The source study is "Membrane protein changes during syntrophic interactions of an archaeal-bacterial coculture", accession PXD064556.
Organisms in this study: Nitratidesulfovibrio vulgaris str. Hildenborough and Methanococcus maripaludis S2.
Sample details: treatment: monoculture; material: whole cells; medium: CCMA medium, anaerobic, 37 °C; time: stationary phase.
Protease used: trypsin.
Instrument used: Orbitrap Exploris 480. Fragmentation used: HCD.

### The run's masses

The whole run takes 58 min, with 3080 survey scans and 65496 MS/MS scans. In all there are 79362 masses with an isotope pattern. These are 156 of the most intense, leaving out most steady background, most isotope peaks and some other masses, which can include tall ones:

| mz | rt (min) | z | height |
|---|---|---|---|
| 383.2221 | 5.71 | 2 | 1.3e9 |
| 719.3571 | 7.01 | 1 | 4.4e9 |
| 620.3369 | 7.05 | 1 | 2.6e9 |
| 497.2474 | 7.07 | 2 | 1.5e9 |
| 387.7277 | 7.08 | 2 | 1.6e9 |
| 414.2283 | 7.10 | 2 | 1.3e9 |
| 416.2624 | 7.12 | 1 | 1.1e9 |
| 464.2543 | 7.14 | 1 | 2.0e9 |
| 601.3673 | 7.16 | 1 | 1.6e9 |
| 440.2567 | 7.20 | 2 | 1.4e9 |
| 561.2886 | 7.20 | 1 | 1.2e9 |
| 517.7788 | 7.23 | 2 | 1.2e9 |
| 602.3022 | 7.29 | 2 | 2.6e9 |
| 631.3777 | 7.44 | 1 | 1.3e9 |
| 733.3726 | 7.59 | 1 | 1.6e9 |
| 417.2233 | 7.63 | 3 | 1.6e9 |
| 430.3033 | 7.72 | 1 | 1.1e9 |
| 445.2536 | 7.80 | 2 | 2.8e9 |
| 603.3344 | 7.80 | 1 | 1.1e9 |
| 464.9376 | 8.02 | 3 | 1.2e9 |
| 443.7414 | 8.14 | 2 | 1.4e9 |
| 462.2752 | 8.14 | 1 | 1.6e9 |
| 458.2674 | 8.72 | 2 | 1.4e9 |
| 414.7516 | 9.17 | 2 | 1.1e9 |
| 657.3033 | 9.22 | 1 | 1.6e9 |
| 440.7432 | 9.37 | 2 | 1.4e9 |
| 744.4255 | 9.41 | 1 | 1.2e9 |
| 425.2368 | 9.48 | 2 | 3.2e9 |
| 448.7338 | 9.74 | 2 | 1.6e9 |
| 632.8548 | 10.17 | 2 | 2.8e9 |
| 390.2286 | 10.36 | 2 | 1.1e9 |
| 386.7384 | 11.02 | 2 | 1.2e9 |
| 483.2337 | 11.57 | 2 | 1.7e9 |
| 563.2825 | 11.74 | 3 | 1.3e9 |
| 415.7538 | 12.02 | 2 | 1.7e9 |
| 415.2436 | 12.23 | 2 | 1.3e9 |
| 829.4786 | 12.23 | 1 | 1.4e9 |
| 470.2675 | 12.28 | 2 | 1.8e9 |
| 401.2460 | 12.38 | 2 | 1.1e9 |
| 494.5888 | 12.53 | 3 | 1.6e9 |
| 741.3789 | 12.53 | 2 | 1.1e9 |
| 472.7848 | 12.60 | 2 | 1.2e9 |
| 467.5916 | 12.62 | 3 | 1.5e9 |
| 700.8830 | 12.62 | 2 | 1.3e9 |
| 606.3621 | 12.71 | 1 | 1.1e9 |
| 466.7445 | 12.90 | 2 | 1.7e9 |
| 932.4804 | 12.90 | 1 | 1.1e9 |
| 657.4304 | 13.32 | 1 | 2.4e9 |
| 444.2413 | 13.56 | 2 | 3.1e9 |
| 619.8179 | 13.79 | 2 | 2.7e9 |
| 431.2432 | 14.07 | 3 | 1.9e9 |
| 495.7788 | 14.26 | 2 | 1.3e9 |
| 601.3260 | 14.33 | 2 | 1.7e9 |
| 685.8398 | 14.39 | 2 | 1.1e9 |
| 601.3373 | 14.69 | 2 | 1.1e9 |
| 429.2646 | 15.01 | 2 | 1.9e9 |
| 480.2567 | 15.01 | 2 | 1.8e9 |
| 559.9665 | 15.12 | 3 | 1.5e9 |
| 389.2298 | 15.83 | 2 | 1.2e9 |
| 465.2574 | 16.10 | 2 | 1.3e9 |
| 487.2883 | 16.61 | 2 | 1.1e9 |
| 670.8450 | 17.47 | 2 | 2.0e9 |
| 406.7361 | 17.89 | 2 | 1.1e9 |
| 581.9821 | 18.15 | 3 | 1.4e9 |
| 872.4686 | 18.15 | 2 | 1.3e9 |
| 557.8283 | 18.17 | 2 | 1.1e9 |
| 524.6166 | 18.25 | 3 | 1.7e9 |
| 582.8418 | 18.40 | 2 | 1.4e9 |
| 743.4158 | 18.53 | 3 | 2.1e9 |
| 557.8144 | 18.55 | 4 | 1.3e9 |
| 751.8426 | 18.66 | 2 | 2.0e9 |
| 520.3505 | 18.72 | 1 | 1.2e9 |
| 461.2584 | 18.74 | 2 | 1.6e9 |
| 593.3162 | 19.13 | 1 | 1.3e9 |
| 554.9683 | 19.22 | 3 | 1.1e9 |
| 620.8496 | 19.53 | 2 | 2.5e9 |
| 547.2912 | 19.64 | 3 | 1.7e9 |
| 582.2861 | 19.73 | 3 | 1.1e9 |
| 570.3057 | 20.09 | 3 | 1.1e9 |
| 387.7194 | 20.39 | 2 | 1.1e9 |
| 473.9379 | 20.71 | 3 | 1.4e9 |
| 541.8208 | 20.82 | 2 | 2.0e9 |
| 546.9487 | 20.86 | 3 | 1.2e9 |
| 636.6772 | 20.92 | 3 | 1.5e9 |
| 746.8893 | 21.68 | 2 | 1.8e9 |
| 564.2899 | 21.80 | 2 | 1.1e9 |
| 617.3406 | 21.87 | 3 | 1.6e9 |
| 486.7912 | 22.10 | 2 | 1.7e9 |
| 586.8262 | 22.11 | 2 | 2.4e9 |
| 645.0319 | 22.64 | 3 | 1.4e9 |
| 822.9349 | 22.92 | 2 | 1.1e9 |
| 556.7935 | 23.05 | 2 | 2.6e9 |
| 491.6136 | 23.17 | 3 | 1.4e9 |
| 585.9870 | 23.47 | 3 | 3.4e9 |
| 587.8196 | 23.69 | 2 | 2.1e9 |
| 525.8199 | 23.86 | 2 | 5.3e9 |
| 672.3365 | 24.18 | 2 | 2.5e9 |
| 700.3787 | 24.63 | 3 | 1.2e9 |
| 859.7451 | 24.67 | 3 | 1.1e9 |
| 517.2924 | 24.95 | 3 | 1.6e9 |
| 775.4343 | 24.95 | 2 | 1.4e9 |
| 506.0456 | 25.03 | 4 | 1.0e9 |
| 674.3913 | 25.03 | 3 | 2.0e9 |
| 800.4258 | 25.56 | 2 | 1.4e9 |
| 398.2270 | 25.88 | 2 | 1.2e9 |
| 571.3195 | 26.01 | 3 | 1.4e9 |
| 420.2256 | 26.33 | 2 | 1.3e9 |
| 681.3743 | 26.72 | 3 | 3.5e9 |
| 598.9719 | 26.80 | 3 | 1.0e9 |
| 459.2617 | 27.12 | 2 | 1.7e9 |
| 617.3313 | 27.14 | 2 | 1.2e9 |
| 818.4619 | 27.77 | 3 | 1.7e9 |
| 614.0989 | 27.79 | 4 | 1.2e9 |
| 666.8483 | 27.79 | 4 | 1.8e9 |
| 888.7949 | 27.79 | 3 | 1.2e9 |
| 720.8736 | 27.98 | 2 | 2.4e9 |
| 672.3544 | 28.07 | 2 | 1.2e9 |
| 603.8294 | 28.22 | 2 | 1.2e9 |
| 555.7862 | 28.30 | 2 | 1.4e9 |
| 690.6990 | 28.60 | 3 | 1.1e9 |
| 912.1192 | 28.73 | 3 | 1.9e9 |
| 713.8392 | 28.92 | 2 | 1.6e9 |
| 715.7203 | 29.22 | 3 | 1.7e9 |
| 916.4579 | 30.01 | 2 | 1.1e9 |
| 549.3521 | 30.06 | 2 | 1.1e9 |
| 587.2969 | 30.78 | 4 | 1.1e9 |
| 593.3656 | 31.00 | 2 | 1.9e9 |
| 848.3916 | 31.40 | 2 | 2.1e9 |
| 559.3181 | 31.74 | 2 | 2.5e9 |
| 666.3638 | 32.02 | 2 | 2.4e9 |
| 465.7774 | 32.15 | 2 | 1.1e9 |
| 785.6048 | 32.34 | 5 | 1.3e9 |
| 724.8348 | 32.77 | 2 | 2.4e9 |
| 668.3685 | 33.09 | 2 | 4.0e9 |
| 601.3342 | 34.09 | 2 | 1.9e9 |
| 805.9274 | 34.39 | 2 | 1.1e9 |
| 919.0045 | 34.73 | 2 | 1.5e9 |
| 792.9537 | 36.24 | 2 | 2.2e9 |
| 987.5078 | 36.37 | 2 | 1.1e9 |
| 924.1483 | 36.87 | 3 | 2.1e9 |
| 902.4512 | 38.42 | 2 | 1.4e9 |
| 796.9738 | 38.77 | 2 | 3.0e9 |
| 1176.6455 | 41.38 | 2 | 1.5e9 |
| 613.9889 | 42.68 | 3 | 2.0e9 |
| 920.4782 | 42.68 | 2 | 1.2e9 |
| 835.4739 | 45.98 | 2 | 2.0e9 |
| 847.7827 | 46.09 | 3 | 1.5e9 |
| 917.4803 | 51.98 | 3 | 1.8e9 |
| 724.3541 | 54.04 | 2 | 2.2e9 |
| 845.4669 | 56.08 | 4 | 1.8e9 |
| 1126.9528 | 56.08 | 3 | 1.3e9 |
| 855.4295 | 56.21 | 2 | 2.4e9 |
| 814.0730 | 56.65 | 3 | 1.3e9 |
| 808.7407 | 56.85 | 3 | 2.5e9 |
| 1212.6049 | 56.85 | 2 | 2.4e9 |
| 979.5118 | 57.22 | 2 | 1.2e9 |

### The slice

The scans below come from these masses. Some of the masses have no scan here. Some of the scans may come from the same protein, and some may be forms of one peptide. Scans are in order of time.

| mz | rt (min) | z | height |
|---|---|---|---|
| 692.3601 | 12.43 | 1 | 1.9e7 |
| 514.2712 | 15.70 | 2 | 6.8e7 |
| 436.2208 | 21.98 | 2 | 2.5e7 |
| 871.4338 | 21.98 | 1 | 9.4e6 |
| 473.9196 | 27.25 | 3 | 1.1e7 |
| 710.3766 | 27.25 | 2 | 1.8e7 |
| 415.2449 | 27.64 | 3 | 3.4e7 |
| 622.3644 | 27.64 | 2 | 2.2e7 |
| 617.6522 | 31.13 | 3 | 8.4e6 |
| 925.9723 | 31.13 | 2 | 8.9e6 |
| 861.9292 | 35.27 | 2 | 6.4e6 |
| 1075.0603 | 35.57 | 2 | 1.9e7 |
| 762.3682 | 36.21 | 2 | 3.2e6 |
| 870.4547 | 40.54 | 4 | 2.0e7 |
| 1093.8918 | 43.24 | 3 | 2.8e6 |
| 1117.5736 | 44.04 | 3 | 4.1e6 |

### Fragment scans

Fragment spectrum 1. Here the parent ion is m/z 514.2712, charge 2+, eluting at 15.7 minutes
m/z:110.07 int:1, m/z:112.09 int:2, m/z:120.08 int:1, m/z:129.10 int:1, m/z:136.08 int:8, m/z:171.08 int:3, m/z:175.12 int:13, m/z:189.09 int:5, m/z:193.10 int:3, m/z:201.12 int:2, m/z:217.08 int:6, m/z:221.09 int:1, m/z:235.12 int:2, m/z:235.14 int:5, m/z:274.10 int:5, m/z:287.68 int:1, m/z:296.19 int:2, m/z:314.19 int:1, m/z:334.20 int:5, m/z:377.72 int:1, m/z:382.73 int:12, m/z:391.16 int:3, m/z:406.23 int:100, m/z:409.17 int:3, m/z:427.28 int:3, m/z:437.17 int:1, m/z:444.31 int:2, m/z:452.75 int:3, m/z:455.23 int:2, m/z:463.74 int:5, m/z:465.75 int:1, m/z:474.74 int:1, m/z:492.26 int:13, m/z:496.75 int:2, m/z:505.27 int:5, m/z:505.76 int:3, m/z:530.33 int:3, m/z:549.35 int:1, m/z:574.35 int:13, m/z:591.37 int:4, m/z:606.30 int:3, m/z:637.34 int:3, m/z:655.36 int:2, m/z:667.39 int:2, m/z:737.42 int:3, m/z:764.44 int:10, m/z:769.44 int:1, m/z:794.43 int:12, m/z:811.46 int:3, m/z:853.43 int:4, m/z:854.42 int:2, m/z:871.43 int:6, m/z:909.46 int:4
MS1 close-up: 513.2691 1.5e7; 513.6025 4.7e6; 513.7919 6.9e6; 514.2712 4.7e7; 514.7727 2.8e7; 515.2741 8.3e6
Interpreted peaks: 175.12 = y1 +R | 444.31 = y3 +IR | 591.37 = y4 +F | 296.19 = y4(2+) | 377.72 = y5(2+) +Y | 811.46 = y6 +G | 406.23 = y6(2+) | 463.74 = y7(2+) +D | 217.08 = b2 +TD | 274.10 = b3 +G | 437.17 = b4 +Y | 853.43 = b7 +FIR | 314.19 = y2-NH3 | 427.28 = y3-NH3 | 574.35 = y4-NH3 | 287.68 = y4-NH3(2+) | 737.42 = y5-NH3 | 794.43 = y6-NH3 | 909.46 = y7-NH3 | 455.23 = y7-NH3(2+) | 189.09 = a2 | 409.17 = a4 | 505.27 = p-H2O(2+) | 505.76 = p-NH3(2+) | 193.10 = int. GY-CO | 221.09 = int. GY | 112.09 = immonium R-NH3 | 120.08 = immonium F | 136.08 = immonium Y
Ranking:
1. TDGYFIRR - 0.99

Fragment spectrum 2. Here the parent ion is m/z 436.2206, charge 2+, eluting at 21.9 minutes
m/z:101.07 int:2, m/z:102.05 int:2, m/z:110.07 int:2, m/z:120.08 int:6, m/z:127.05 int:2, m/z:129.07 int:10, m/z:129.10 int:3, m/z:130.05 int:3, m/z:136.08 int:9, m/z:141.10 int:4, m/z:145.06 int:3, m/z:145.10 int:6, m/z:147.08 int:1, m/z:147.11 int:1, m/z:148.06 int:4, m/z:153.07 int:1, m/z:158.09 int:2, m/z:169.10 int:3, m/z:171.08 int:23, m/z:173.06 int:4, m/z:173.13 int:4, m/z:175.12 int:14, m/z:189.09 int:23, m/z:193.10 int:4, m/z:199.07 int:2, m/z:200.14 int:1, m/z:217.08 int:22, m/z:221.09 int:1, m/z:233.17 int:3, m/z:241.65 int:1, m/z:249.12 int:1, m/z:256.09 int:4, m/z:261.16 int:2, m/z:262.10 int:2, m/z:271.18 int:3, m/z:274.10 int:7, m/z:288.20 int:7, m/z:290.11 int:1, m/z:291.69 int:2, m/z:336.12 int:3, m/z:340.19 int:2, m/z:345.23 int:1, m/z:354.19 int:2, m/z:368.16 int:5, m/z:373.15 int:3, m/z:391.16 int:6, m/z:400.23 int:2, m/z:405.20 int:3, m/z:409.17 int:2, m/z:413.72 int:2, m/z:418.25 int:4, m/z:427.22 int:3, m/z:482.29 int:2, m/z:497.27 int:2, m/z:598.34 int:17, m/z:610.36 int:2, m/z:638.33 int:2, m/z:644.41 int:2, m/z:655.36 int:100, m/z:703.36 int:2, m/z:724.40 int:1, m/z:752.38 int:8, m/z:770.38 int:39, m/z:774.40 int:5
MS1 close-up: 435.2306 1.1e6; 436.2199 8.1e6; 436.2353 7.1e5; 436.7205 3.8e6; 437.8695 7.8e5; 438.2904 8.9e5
Compared with scan 1, this peptide measures about 156.10 Da lighter. Recurring here: scan 1's b2, b3 and y1. Shifted by that mass: scan 1's y3 to 288.20 (y2 here), y6 to 655.36 (y5 here).
Interpreted peaks: 175.12 = y1 +R | 288.20 = y2 +I | 598.34 = y4 +YF | 655.36 = y5 +G | 770.38 = y6 +D | 217.08 = b2 +TD | 274.10 = b3 +G | 158.09 = y1-NH3 | 271.18 = y2-NH3 | 418.25 = y3-NH3 | 638.33 = y5-NH3 | 752.38 = y6-H2O | 199.07 = b2-H2O | 256.09 = b3-H2O | 189.09 = a2 | 427.22 = p-H2O(2+) | 145.06 = int. DG-CO | 173.06 = int. DG | 193.10 = int. GY-CO | 221.09 = int. GY | 233.17 = int. FI-CO | 261.16 = int. FI | 336.12 = int. DGY | 368.16 = int. GYF | 120.08 = immonium F | 136.08 = immonium Y
Ranking:
1. TDGYFIR - 0.99

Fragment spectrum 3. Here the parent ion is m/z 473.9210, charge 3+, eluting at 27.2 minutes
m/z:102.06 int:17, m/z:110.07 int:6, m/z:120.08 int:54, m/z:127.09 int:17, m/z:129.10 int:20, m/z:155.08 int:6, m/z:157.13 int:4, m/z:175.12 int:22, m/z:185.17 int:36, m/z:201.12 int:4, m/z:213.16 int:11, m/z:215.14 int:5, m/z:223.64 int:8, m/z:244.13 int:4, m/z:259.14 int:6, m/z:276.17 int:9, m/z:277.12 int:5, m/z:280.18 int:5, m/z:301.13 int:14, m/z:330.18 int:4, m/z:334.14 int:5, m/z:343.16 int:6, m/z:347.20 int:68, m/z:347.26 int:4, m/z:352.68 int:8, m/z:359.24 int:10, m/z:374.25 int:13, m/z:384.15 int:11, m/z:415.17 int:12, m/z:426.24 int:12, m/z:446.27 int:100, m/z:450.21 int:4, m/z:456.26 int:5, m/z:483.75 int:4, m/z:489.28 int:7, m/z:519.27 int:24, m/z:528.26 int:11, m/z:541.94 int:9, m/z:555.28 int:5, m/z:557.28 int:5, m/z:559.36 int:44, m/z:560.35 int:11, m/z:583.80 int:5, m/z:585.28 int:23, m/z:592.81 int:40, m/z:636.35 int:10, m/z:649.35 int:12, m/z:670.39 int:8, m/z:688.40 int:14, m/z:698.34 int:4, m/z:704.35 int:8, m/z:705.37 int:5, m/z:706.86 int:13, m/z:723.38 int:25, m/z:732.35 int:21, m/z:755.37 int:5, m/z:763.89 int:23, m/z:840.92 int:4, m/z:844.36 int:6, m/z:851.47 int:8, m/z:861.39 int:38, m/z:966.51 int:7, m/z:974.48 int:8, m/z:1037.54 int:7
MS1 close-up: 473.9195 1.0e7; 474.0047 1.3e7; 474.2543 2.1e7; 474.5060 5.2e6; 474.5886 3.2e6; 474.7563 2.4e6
Interpreted peaks: 175.12 = y1 +R | 276.17 = y2 +T | 347.20 = y3 +A | 446.27 = y4 +V | 223.64 = y4(2+) | 559.36 = y5 +I | 280.18 = y5(2+) | 688.40 = y6 +E | 301.13 = b2 +YH | 415.17 = b3 +N | 528.26 = b4 +L | 585.28 = b5 +G | 732.35 = b6 +F | 861.39 = b7 +E | 974.48 = b8 +I | 259.14 = y2-NH3 | 330.18 = y3-NH3 | 670.39 = y6-H2O | 844.36 = b7-NH3 | 557.28 = a5 | 704.35 = a6 | 277.12 = int. FE | 334.14 = int. GFE | 102.06 = immonium E | 110.07 = immonium H | 120.08 = immonium F
Ranking:
1. YHNLGFEIVATR - 0.99
Likely co-fragmented peptide: LVGPNDLFADKSFDKAR (4+, m/z 474.00): 213.16 = b2 | 374.25 = y3 | 489.28 = y4 | 636.35 = y5 | 723.38 = y6 | 851.47 = y7 | 966.51 = y8 | 1037.54 = y9

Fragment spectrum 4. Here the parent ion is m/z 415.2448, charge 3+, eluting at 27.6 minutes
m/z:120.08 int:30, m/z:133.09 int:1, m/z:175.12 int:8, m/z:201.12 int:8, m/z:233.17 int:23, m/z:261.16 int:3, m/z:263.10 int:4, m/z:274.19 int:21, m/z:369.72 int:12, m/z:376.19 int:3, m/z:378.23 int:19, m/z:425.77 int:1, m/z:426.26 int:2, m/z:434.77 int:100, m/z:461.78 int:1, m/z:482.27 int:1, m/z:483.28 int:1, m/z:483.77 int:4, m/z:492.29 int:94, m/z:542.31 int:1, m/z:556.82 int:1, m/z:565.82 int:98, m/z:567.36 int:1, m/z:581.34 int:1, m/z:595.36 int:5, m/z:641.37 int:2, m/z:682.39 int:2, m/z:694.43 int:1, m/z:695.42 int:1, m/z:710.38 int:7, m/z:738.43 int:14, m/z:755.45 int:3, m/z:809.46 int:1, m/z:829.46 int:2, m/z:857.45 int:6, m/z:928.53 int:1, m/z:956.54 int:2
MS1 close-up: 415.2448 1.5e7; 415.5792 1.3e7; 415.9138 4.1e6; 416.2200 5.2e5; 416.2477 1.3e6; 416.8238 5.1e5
Interpreted peaks: 175.12 = y1 +R | 274.19 = y2 +V | 755.45 = y6 | 378.23 = y6(2+) | 434.77 = y7(2+) +I | 492.29 = y8(2+) +D | 565.82 = y9(2+) +F | 261.16 = b2 +LF | 376.19 = b3 +D | 542.31 = y4-NH3 | 641.37 = y5-NH3 | 738.43 = y6-NH3 | 369.72 = y6-NH3(2+) | 425.77 = y7-H2O(2+) | 426.26 = y7-NH3(2+) | 483.28 = y8-H2O(2+) | 483.77 = y8-NH3(2+) | 556.82 = y9-H2O(2+) | 233.17 = a2 | 263.10 = int. FD | 482.27 = int. PVRE | 581.34 = int. PVREV | 120.08 = immonium F
Ranking:
1. LFDIPVREVR - 0.99

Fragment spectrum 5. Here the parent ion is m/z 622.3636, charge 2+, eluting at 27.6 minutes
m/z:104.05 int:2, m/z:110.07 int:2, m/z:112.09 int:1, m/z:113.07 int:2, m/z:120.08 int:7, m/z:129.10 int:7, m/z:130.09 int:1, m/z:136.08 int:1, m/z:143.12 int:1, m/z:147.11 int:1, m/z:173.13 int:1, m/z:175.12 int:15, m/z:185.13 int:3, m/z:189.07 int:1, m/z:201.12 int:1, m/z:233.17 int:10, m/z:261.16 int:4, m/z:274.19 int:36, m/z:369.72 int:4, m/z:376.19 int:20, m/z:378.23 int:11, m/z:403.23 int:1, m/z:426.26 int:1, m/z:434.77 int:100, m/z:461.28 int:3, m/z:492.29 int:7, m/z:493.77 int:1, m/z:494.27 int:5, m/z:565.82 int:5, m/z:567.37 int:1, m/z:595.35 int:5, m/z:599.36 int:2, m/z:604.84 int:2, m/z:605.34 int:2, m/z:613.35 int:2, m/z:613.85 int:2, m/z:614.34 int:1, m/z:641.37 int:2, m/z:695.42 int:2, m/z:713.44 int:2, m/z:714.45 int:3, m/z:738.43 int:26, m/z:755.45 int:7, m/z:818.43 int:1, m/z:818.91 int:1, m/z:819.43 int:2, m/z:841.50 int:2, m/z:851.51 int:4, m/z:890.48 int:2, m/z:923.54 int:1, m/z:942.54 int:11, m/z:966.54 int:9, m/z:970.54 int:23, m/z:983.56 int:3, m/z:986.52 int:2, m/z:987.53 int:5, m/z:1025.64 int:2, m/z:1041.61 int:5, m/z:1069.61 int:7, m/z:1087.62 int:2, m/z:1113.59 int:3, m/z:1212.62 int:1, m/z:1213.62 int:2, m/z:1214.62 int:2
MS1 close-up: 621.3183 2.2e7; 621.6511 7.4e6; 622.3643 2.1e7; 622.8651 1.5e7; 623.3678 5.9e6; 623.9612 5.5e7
The same neutral mass as scan 4, in a different charge state and at about the same time. The peaks in common include scan 4's b3, y1, y2, y6, y6(2+), y7(2+), y8(2+) and y9(2+).
Interpreted peaks: 175.12 = y1 +R | 274.19 = y2 +V | 403.23 = y3 +E | 755.45 = y6 +PVR | 378.23 = y6(2+) | 434.77 = y7(2+) +I | 983.56 = y8 +D | 492.29 = y8(2+) | 565.82 = y9(2+) +F | 261.16 = b2 +LF | 376.19 = b3 +D | 841.50 = b7 | 970.54 = b8 +E | 1069.61 = b9 +V | 641.37 = y5-NH3 | 738.43 = y6-NH3 | 369.72 = y6-NH3(2+) | 851.51 = y7-NH3 | 426.26 = y7-NH3(2+) | 966.54 = y8-NH3 | 233.17 = a2 | 942.54 = a8 | 1041.61 = a9 | 613.35 = p-H2O(2+) | 613.85 = p-NH3(2+) | 112.09 = immonium R-NH3 | 120.08 = immonium F
Ranking:
1. LFDIPVREVR - 0.99

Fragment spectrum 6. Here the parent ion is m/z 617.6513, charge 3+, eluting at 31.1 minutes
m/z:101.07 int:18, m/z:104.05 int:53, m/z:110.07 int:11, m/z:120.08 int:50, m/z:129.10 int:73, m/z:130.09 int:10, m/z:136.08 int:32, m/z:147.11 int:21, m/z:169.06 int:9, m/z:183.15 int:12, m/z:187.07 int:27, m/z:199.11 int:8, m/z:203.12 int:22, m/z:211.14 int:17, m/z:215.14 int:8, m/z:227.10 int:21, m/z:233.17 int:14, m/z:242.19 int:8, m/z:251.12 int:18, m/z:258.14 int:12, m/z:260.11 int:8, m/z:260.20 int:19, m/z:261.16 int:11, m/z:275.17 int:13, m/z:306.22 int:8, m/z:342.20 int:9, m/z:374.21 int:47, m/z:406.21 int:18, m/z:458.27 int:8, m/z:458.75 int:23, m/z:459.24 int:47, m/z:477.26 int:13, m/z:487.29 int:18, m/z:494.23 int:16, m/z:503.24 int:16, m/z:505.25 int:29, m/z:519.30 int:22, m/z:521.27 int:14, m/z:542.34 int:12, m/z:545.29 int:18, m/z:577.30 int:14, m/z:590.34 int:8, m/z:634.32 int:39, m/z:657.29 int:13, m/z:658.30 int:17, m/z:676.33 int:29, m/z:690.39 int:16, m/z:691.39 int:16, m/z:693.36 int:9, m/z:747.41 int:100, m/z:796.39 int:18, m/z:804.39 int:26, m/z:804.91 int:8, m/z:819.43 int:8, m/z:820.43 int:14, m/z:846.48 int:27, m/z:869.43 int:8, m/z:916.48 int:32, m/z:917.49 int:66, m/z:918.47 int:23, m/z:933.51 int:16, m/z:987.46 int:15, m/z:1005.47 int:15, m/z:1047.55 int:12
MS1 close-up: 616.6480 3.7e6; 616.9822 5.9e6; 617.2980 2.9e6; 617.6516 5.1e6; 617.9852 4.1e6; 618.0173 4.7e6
Interpreted peaks: 147.11 = y1 +K | 275.17 = y2 +Q | 406.21 = y3 +M | 519.30 = y4 +L | 634.32 = y5 +D | 747.41 = y6 +L | 374.21 = y6(2+) | 846.48 = y7 +V | 933.51 = y8 +S | 1047.55 = y9 +N | 242.19 = b2 +KI | 458.27 = b4 +SE | 545.29 = b5 +S | 676.33 = b6 +M | 804.39 = b7 +Q | 1005.47 = b9 +NS | 503.24 = b9(2+) | 129.10 = y1-H2O | 130.09 = y1-NH3 | 258.14 = y2-NH3 | 916.48 = y8-NH3 | 458.75 = y8-NH3(2+) | 987.46 = b9-H2O | 494.23 = b9-H2O(2+) | 260.11 = int. MQ | 342.20 = int. LDL | 101.07 = immonium Q | 104.05 = immonium M
Ranking:
1. KISESMQNSVLDLMQK - 0.99

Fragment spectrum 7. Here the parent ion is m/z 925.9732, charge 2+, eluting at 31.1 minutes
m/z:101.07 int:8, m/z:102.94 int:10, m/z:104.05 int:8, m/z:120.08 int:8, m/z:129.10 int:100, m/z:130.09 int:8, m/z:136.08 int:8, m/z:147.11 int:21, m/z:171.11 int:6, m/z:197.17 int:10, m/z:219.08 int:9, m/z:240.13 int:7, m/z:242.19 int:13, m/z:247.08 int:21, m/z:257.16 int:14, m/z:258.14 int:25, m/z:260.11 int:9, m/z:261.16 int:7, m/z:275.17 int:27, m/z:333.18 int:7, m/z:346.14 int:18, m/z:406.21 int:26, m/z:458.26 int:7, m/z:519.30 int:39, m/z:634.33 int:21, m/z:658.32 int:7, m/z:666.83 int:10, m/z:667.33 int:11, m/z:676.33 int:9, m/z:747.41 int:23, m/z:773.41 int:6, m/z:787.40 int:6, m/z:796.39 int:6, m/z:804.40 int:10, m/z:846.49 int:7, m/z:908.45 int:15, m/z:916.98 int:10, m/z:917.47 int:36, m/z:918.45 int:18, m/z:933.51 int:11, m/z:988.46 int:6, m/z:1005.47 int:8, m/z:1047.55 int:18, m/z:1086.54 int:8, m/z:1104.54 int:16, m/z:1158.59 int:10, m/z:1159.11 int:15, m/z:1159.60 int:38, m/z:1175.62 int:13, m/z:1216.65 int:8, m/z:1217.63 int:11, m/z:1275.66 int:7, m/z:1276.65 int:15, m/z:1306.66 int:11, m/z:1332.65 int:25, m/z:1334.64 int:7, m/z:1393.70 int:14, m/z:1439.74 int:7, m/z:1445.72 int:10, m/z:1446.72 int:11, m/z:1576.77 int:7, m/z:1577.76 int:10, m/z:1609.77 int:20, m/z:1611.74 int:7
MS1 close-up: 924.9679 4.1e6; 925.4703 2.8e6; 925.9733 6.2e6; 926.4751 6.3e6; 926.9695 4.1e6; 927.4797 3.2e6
Same neutral mass as scan 6, in a different charge state and at about the same time. Recurring here: scan 6's y2, y3, y4, y5, y6, y7, y8 and y9.
Interpreted peaks: 147.11 = y1 +K | 275.17 = y2 +Q | 406.21 = y3 +M | 519.30 = y4 +L | 634.33 = y5 +D | 747.41 = y6 +L | 846.49 = y7 +V | 933.51 = y8 +S | 1047.55 = y9 +N | 1175.62 = y10 +Q | 1306.66 = y11 +M | 1393.70 = y12 +S | 1609.77 = y14 +SE | 242.19 = b2 +KI | 458.26 = b4 +SE | 676.33 = b6 +SM | 804.40 = b7 +Q | 918.45 = b8 +N | 1005.47 = b9 +S | 1104.54 = b10 +V | 1217.63 = b11 +L | 1332.65 = b12 +D | 666.83 = b12(2+) | 1445.72 = b13 +L | 1576.77 = b14 +M | 129.10 = y1-H2O | 130.09 = y1-NH3 | 257.16 = y2-H2O | 258.14 = y2-NH3 | 1158.59 = y10-NH3 | 796.39 = y14-H2O(2+) | 658.32 = b6-H2O | 1086.54 = b10-H2O | 916.98 = p-H2O(2+) | 917.47 = p-NH3(2+) | 219.08 = int. SM | 260.11 = int. MQ | 101.07 = immonium Q | 104.05 = immonium M | 667.33 = b12(2+) M+1 | 1446.72 = b13 M+1 | 1577.76 = b14 M+1
Ranking:
1. KISESMQNSVLDLMQK - 0.99

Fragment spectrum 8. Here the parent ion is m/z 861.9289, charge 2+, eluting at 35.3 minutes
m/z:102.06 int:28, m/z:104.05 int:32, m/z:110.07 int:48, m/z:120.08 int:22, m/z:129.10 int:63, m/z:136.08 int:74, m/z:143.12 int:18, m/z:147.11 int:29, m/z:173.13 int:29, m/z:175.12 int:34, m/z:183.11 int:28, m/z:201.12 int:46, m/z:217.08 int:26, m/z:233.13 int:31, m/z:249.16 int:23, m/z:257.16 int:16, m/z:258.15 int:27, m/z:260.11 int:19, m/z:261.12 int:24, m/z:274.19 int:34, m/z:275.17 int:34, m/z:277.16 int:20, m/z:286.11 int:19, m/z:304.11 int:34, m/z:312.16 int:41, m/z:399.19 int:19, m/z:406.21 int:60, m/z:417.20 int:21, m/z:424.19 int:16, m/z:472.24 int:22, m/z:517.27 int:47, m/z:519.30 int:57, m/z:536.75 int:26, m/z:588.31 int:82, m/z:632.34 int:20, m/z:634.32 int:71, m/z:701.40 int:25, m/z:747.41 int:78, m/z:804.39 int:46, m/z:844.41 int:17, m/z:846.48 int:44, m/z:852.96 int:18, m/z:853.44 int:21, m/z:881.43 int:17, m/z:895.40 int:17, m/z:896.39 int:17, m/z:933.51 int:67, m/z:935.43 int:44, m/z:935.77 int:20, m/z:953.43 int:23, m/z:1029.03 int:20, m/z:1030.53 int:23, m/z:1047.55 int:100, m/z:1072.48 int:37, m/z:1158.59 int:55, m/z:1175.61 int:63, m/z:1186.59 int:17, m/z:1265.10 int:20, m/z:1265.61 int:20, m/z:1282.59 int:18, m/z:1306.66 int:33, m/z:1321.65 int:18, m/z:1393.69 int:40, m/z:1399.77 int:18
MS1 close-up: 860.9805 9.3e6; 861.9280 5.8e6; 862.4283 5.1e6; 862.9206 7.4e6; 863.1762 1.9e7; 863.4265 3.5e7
Against scan 7, this peptide measures about 128.09 Da lighter. The peaks in common include scan 7's y5, y6, y7, y8, y9, y10, y11 and y12.
Interpreted peaks: 147.11 = y1 +K | 275.17 = y2 +Q | 406.21 = y3 +M | 519.30 = y4 +L | 634.32 = y5 +D | 747.41 = y6 +L | 846.48 = y7 +V | 933.51 = y8 +S | 1047.55 = y9 +N | 1175.61 = y10 +Q | 588.31 = y10(2+) | 1306.66 = y11 +M | 1393.69 = y12 +S | 201.12 = b2 +IS | 417.20 = b4 +ES | 129.10 = y1-H2O | 257.16 = y2-H2O | 258.15 = y2-NH3 | 1030.53 = y9-NH3 | 1158.59 = y10-NH3 | 183.11 = b2-H2O | 312.16 = b3-H2O | 399.19 = b4-H2O | 173.13 = a2 | 217.08 = int. SE | 260.11 = int. MQ | 286.11 = int. SES-H2O | 304.11 = int. SES | 102.06 = immonium E | 104.05 = immonium M
Ranking:
1. ISESMQNSVLDLMQK - 0.99

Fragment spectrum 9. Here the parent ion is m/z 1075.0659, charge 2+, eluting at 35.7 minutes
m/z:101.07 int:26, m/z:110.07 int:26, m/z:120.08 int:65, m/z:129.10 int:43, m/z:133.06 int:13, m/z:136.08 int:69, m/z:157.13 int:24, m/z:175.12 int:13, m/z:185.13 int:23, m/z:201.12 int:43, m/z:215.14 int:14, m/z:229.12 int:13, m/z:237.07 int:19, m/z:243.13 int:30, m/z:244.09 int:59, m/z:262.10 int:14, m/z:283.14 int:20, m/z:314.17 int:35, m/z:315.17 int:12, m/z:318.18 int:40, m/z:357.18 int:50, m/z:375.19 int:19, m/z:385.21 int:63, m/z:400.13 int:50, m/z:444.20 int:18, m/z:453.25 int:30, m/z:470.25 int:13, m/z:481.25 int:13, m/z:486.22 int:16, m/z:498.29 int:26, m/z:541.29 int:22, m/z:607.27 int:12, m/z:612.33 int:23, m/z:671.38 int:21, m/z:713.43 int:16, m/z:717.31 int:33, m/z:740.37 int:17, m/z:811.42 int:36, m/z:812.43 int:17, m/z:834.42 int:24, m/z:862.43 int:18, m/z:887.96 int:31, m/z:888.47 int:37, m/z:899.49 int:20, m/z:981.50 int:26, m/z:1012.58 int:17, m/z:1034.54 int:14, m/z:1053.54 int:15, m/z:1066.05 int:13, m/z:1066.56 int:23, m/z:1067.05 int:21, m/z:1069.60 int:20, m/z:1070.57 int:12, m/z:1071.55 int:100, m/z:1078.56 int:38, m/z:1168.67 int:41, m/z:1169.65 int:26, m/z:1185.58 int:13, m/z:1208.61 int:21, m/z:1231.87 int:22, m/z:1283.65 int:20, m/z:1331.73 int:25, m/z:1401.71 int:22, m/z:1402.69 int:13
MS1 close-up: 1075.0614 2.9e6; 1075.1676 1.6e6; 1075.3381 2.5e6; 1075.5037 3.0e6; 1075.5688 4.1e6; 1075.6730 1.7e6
Interpreted peaks: 133.06 = y1 +N | 262.10 = y2 +E | 375.19 = y3 +L | 185.13 = b2 +AI | 314.17 = b3 +E | 385.21 = b4 +A | 498.29 = b5 +I | 713.43 = b7 +KS | 899.49 = b9 +GE | 1012.58 = b10 +L | 1069.60 = b11 +G | 1168.67 = b12 +V | 1331.73 = b13 +Y | 887.96 = b17(2+) | 244.09 = y2-H2O | 357.18 = y3-H2O | 486.22 = y4-H2O | 157.13 = a2 | 1066.05 = p-H2O(2+) | 315.17 = int. SLN | 136.08 = immonium Y | 888.47 = b17(2+) M+1
Ranking:
1. AIEAIKSGELGVYSLNELEN - 0.90

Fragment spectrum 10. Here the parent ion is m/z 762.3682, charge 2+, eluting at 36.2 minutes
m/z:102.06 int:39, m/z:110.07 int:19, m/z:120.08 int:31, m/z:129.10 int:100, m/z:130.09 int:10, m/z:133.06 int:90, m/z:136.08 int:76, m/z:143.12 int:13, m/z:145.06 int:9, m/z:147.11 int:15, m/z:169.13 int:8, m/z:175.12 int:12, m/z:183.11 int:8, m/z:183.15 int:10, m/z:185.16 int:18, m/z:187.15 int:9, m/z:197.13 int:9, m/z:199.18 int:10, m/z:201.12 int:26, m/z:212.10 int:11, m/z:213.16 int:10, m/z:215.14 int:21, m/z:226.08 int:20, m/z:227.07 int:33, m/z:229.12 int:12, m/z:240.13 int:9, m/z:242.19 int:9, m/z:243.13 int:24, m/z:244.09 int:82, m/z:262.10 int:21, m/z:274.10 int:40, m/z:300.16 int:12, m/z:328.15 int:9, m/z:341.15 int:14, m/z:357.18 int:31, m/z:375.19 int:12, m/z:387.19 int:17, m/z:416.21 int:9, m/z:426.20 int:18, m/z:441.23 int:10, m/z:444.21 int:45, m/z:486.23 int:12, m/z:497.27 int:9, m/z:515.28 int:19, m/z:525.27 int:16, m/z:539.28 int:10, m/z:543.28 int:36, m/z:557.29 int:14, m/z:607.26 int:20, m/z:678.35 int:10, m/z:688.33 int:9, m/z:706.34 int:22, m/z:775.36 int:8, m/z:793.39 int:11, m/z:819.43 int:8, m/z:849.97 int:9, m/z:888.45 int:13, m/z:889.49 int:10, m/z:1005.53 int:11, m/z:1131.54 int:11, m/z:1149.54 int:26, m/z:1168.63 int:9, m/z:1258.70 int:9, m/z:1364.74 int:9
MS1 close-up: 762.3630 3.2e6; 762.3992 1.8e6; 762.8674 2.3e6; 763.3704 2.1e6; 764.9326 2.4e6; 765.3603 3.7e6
Compared with scan 9, this peptide measures about 625.40 Da lighter. The peaks in common include scan 9's y1, y2 and y3. Shifted by that mass: scan 9's b10 to 387.19 (b4 here), b11 to 444.21 (b5 here), b12 to 543.28 (b6 here), b13 to 706.34 (b7 here).
Interpreted peaks: 133.06 = y1 +N | 262.10 = y2 +E | 375.19 = y3 +L | 145.06 = b2 +SG | 274.10 = b3 +E | 387.19 = b4 +L | 444.21 = b5 +G | 543.28 = b6 +V | 706.34 = b7 +Y | 1149.54 = b11 | 244.09 = y2-H2O | 357.18 = y3-H2O | 486.23 = y4-H2O | 426.20 = b5-H2O | 525.27 = b6-H2O | 688.33 = b7-H2O | 775.36 = b8-H2O | 888.45 = b9-H2O | 1131.54 = b11-H2O | 416.21 = a5 | 515.28 = a6 | 678.35 = a7 | 183.11 = int. SL-H2O | 201.12 = int. SL | 215.14 = int. EL-CO | 243.13 = int. EL | 300.16 = int. GEL | 102.06 = immonium E | 136.08 = immonium Y
Ranking:
1. SGELGVYSLNELEN - 0.99

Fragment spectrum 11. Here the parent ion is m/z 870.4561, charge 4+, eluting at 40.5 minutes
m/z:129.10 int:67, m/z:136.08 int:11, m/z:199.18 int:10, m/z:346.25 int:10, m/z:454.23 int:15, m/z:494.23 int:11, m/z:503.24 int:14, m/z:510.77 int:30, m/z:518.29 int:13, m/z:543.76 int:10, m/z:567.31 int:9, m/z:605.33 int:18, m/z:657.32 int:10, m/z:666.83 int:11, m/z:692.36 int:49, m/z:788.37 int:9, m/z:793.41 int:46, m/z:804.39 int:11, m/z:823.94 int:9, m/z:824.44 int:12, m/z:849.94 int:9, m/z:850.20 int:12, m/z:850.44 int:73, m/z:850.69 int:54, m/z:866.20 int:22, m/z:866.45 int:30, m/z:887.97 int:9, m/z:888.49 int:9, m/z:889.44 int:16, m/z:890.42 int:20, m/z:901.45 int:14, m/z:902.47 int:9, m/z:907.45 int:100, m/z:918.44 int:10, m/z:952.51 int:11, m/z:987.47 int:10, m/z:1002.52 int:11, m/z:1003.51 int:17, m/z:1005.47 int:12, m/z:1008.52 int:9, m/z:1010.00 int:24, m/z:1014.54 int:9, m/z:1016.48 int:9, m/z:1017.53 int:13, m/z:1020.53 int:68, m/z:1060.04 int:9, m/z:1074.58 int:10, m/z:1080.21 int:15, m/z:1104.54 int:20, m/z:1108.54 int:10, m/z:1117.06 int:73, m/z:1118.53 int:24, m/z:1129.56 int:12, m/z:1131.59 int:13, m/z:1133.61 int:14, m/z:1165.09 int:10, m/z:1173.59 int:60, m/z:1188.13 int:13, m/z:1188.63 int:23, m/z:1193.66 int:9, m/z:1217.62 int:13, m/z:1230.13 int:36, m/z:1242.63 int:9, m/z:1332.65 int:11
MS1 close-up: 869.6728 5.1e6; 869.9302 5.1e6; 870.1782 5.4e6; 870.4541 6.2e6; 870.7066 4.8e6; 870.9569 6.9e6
Interpreted peaks: 346.25 = y3 +KAK | 518.29 = y5 +GD | 605.33 = y6 +S | 692.36 = y7 +S | 793.41 = y8 +T | 907.45 = y9 +N | 454.23 = y9(2+) | 1020.53 = y10 +I | 510.77 = y10(2+) | 1133.61 = y11 +I | 567.31 = y11(2+) | 823.94 = y16(2+) | 1017.53 = y19(2+) +MQK | 1131.59 = y21(2+) +DL | 1188.13 = y22(2+) +L | 804.39 = b7 | 918.44 = b8 +N | 1005.47 = b9 +S | 503.24 = b9(2+) | 1104.54 = b10 +V | 1217.62 = b11 +L | 1332.65 = b12 +D | 666.83 = b12(2+) | 1010.00 = b18(2+) | 1117.06 = b20(2+) +VD | 1173.59 = b21(2+) +L | 1230.13 = b22(2+) +I | 129.10 = y1-H2O | 889.44 = y9-H2O | 890.42 = y9-NH3 | 1002.52 = y10-H2O | 1003.51 = y10-NH3 | 987.47 = b9-H2O | 494.23 = b9-H2O(2+) | 543.76 = b10-H2O(2+) | 1108.54 = b20-NH3(2+) | 1165.09 = b21-NH3(2+) | 866.20 = p-NH3(4+) | 824.44 = y16(2+) M+1 | 866.45 = p-NH3(4+) M+1 | 1188.63 = y22(2+) M+1
Ranking:
1. KISESMQNSVLDLMQKGEVDLIINTSSGDKAK - 0.50
2. KISESMQNSVLDLMQKGEVDLLINTSSGDKAK - 0.50

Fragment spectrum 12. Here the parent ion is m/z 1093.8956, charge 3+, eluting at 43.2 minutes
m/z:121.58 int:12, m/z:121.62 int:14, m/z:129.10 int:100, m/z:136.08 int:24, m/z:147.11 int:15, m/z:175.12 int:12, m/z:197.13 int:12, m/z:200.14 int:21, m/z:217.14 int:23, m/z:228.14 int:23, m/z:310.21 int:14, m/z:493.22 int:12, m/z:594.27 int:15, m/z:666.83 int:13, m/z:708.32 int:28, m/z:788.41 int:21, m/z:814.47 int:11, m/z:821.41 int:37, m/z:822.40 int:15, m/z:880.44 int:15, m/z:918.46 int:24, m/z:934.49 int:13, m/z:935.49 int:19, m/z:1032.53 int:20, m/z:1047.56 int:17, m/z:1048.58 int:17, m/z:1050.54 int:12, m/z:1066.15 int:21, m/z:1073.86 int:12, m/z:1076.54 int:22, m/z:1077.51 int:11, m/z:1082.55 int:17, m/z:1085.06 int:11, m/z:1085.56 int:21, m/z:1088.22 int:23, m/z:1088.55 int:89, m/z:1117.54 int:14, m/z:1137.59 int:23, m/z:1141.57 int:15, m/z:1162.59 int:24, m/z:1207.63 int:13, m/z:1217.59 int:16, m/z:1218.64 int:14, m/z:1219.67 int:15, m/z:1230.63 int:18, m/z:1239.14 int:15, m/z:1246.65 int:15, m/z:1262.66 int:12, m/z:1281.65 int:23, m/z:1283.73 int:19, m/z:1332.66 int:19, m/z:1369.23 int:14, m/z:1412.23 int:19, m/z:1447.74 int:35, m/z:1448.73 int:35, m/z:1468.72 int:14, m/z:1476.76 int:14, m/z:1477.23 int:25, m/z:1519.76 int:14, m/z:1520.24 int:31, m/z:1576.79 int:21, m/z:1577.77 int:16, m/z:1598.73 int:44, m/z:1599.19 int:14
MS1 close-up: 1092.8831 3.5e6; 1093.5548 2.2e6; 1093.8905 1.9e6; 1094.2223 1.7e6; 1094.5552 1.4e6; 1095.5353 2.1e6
Interpreted peaks: 147.11 = y1 +K | 493.22 = y5 | 594.27 = y6 +T | 708.32 = y7 +N | 821.41 = y8 +I | 934.49 = y9 +I | 1047.56 = y10 +L | 1162.59 = y11 +D | 1447.74 = y14 +GEV | 788.41 = y15(2+) +K | 1088.55 = y20(2+) | 1519.76 = y28(2+) | 1332.66 = b12 | 666.83 = b12(2+) | 1576.79 = b14 +LM | 129.10 = y1-H2O | 1050.54 = b19-H2O(2+) | 1088.22 = p-NH3(3+) | 1448.73 = y14 M+1
Ranking:
1. KISESMQNSVLDLMQKGEVDLIINTSSGDK - 0.45
2. KISESMQNSVLDLMQKGEVDLLINTSSGDK - 0.45

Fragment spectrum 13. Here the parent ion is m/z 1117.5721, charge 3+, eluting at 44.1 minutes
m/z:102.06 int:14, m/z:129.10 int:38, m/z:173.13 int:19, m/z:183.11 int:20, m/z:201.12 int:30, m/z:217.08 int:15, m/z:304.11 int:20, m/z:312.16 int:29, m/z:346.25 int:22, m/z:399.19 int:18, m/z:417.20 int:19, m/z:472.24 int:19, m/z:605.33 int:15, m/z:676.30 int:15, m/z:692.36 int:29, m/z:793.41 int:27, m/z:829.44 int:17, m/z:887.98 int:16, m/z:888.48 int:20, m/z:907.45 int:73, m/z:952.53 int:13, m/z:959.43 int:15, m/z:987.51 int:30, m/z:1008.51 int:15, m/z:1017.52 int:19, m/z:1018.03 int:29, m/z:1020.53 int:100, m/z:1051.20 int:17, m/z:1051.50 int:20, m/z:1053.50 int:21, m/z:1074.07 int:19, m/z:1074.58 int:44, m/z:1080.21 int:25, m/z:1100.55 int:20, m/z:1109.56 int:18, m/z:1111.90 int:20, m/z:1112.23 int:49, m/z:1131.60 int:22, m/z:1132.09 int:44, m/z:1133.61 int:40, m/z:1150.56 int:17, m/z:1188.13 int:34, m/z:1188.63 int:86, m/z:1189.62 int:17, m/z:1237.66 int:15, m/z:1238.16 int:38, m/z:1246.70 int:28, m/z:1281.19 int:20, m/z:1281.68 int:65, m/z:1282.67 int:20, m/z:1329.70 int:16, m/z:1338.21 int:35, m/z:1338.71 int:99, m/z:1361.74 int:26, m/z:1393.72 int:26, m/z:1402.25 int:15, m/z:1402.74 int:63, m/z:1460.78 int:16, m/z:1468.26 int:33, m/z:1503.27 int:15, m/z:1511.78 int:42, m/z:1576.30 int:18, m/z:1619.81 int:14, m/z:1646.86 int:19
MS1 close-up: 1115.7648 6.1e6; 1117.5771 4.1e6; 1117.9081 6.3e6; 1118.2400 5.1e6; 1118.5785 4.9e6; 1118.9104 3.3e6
Interpreted peaks: 346.25 = y3 +KAK | 605.33 = y6 +SGD | 692.36 = y7 +S | 793.41 = y8 +T | 907.45 = y9 +N | 1020.53 = y10 +I | 1133.61 = y11 +I | 1246.70 = y12 +L | 1361.74 = y13 +D | 1460.78 = y14 +V | 1646.86 = y16 +GE | 887.98 = y17(2+) +K | 1017.52 = y19(2+) +MQ | 1074.07 = y20(2+) +L | 1131.60 = y21(2+) +D | 1188.13 = y22(2+) +L | 1237.66 = y23(2+) +V | 1281.19 = y24(2+) +S | 1338.21 = y25(2+) +N | 1402.25 = y26(2+) +Q | 201.12 = b2 +IS | 417.20 = b4 +ES | 676.30 = b6 +MQ | 1109.56 = b20(2+) | 129.10 = y1-H2O | 1008.51 = y19-H2O(2+) | 1329.70 = y25-NH3(2+) | 1393.72 = y26-NH3(2+) | 183.11 = b2-H2O | 312.16 = b3-H2O | 399.19 = b4-H2O | 959.43 = b9-NH3 | 1100.55 = b20-H2O(2+) | 173.13 = a2 | 1111.90 = p-NH3(3+) | 217.08 = int. SE | 304.11 = int. SES | 102.06 = immonium E | 888.48 = y17(2+) M+1 | 1018.03 = y19(2+) M+1 | 1074.58 = y20(2+) M+1 | 1112.23 = p-NH3(3+) M+1 | 1188.63 = y22(2+) M+1 | 1238.16 = y23(2+) M+1 | 1338.71 = y25(2+) M+1
Ranking:
1. ISESMQNSVLDLMQKGEVDLIINTSSGDKAK - 0.50
2. ISESMQNSVLDLMQKGEVDLLINTSSGDKAK - 0.50

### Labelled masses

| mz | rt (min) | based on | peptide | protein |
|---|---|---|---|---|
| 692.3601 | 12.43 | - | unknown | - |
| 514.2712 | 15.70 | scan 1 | TDGYFIRR | carB |
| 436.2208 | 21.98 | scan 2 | TDGYFIR | carB |
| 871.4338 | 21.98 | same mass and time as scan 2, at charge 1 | TDGYFIR | carB |
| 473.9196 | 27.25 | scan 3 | YHNLGFEIVATR | carB |
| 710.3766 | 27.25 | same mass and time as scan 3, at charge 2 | YHNLGFEIVATR | carB |
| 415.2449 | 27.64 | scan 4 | LFDIPVREVR | carB |
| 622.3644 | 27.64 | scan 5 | LFDIPVREVR | carB |
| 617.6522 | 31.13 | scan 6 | KISESMQNSVLDLMQK | carB |
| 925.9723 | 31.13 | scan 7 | KISESMQNSVLDLMQK | carB |
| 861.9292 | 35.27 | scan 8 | ISESMQNSVLDLMQK | carB |
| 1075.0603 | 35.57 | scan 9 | AIEAIKSGELGVYSLNELEN | carB |
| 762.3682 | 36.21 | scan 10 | SGELGVYSLNELEN | carB |
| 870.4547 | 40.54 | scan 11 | KISESMQNSVLDLMQKGEVDLIINTSSGDKAK (I or L uncertain) | carB |
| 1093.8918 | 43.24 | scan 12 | KISESMQNSVLDLMQKGEVDLIINTSSGDK (I or L uncertain) | carB |
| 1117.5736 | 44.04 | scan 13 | ISESMQNSVLDLMQKGEVDLIINTSSGDKAK (I or L uncertain) | carB |

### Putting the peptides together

- Scans 1, 2, 3, 4, 5, 6, 7, 8, 9, 10, 11, 12 and 13: 11 peptides of Carbamoyl phosphate synthase large chain (carB, Q6LYH8). These scans cover residues 972-983, 991-1040 and 1062-1081 of its 1081 residues.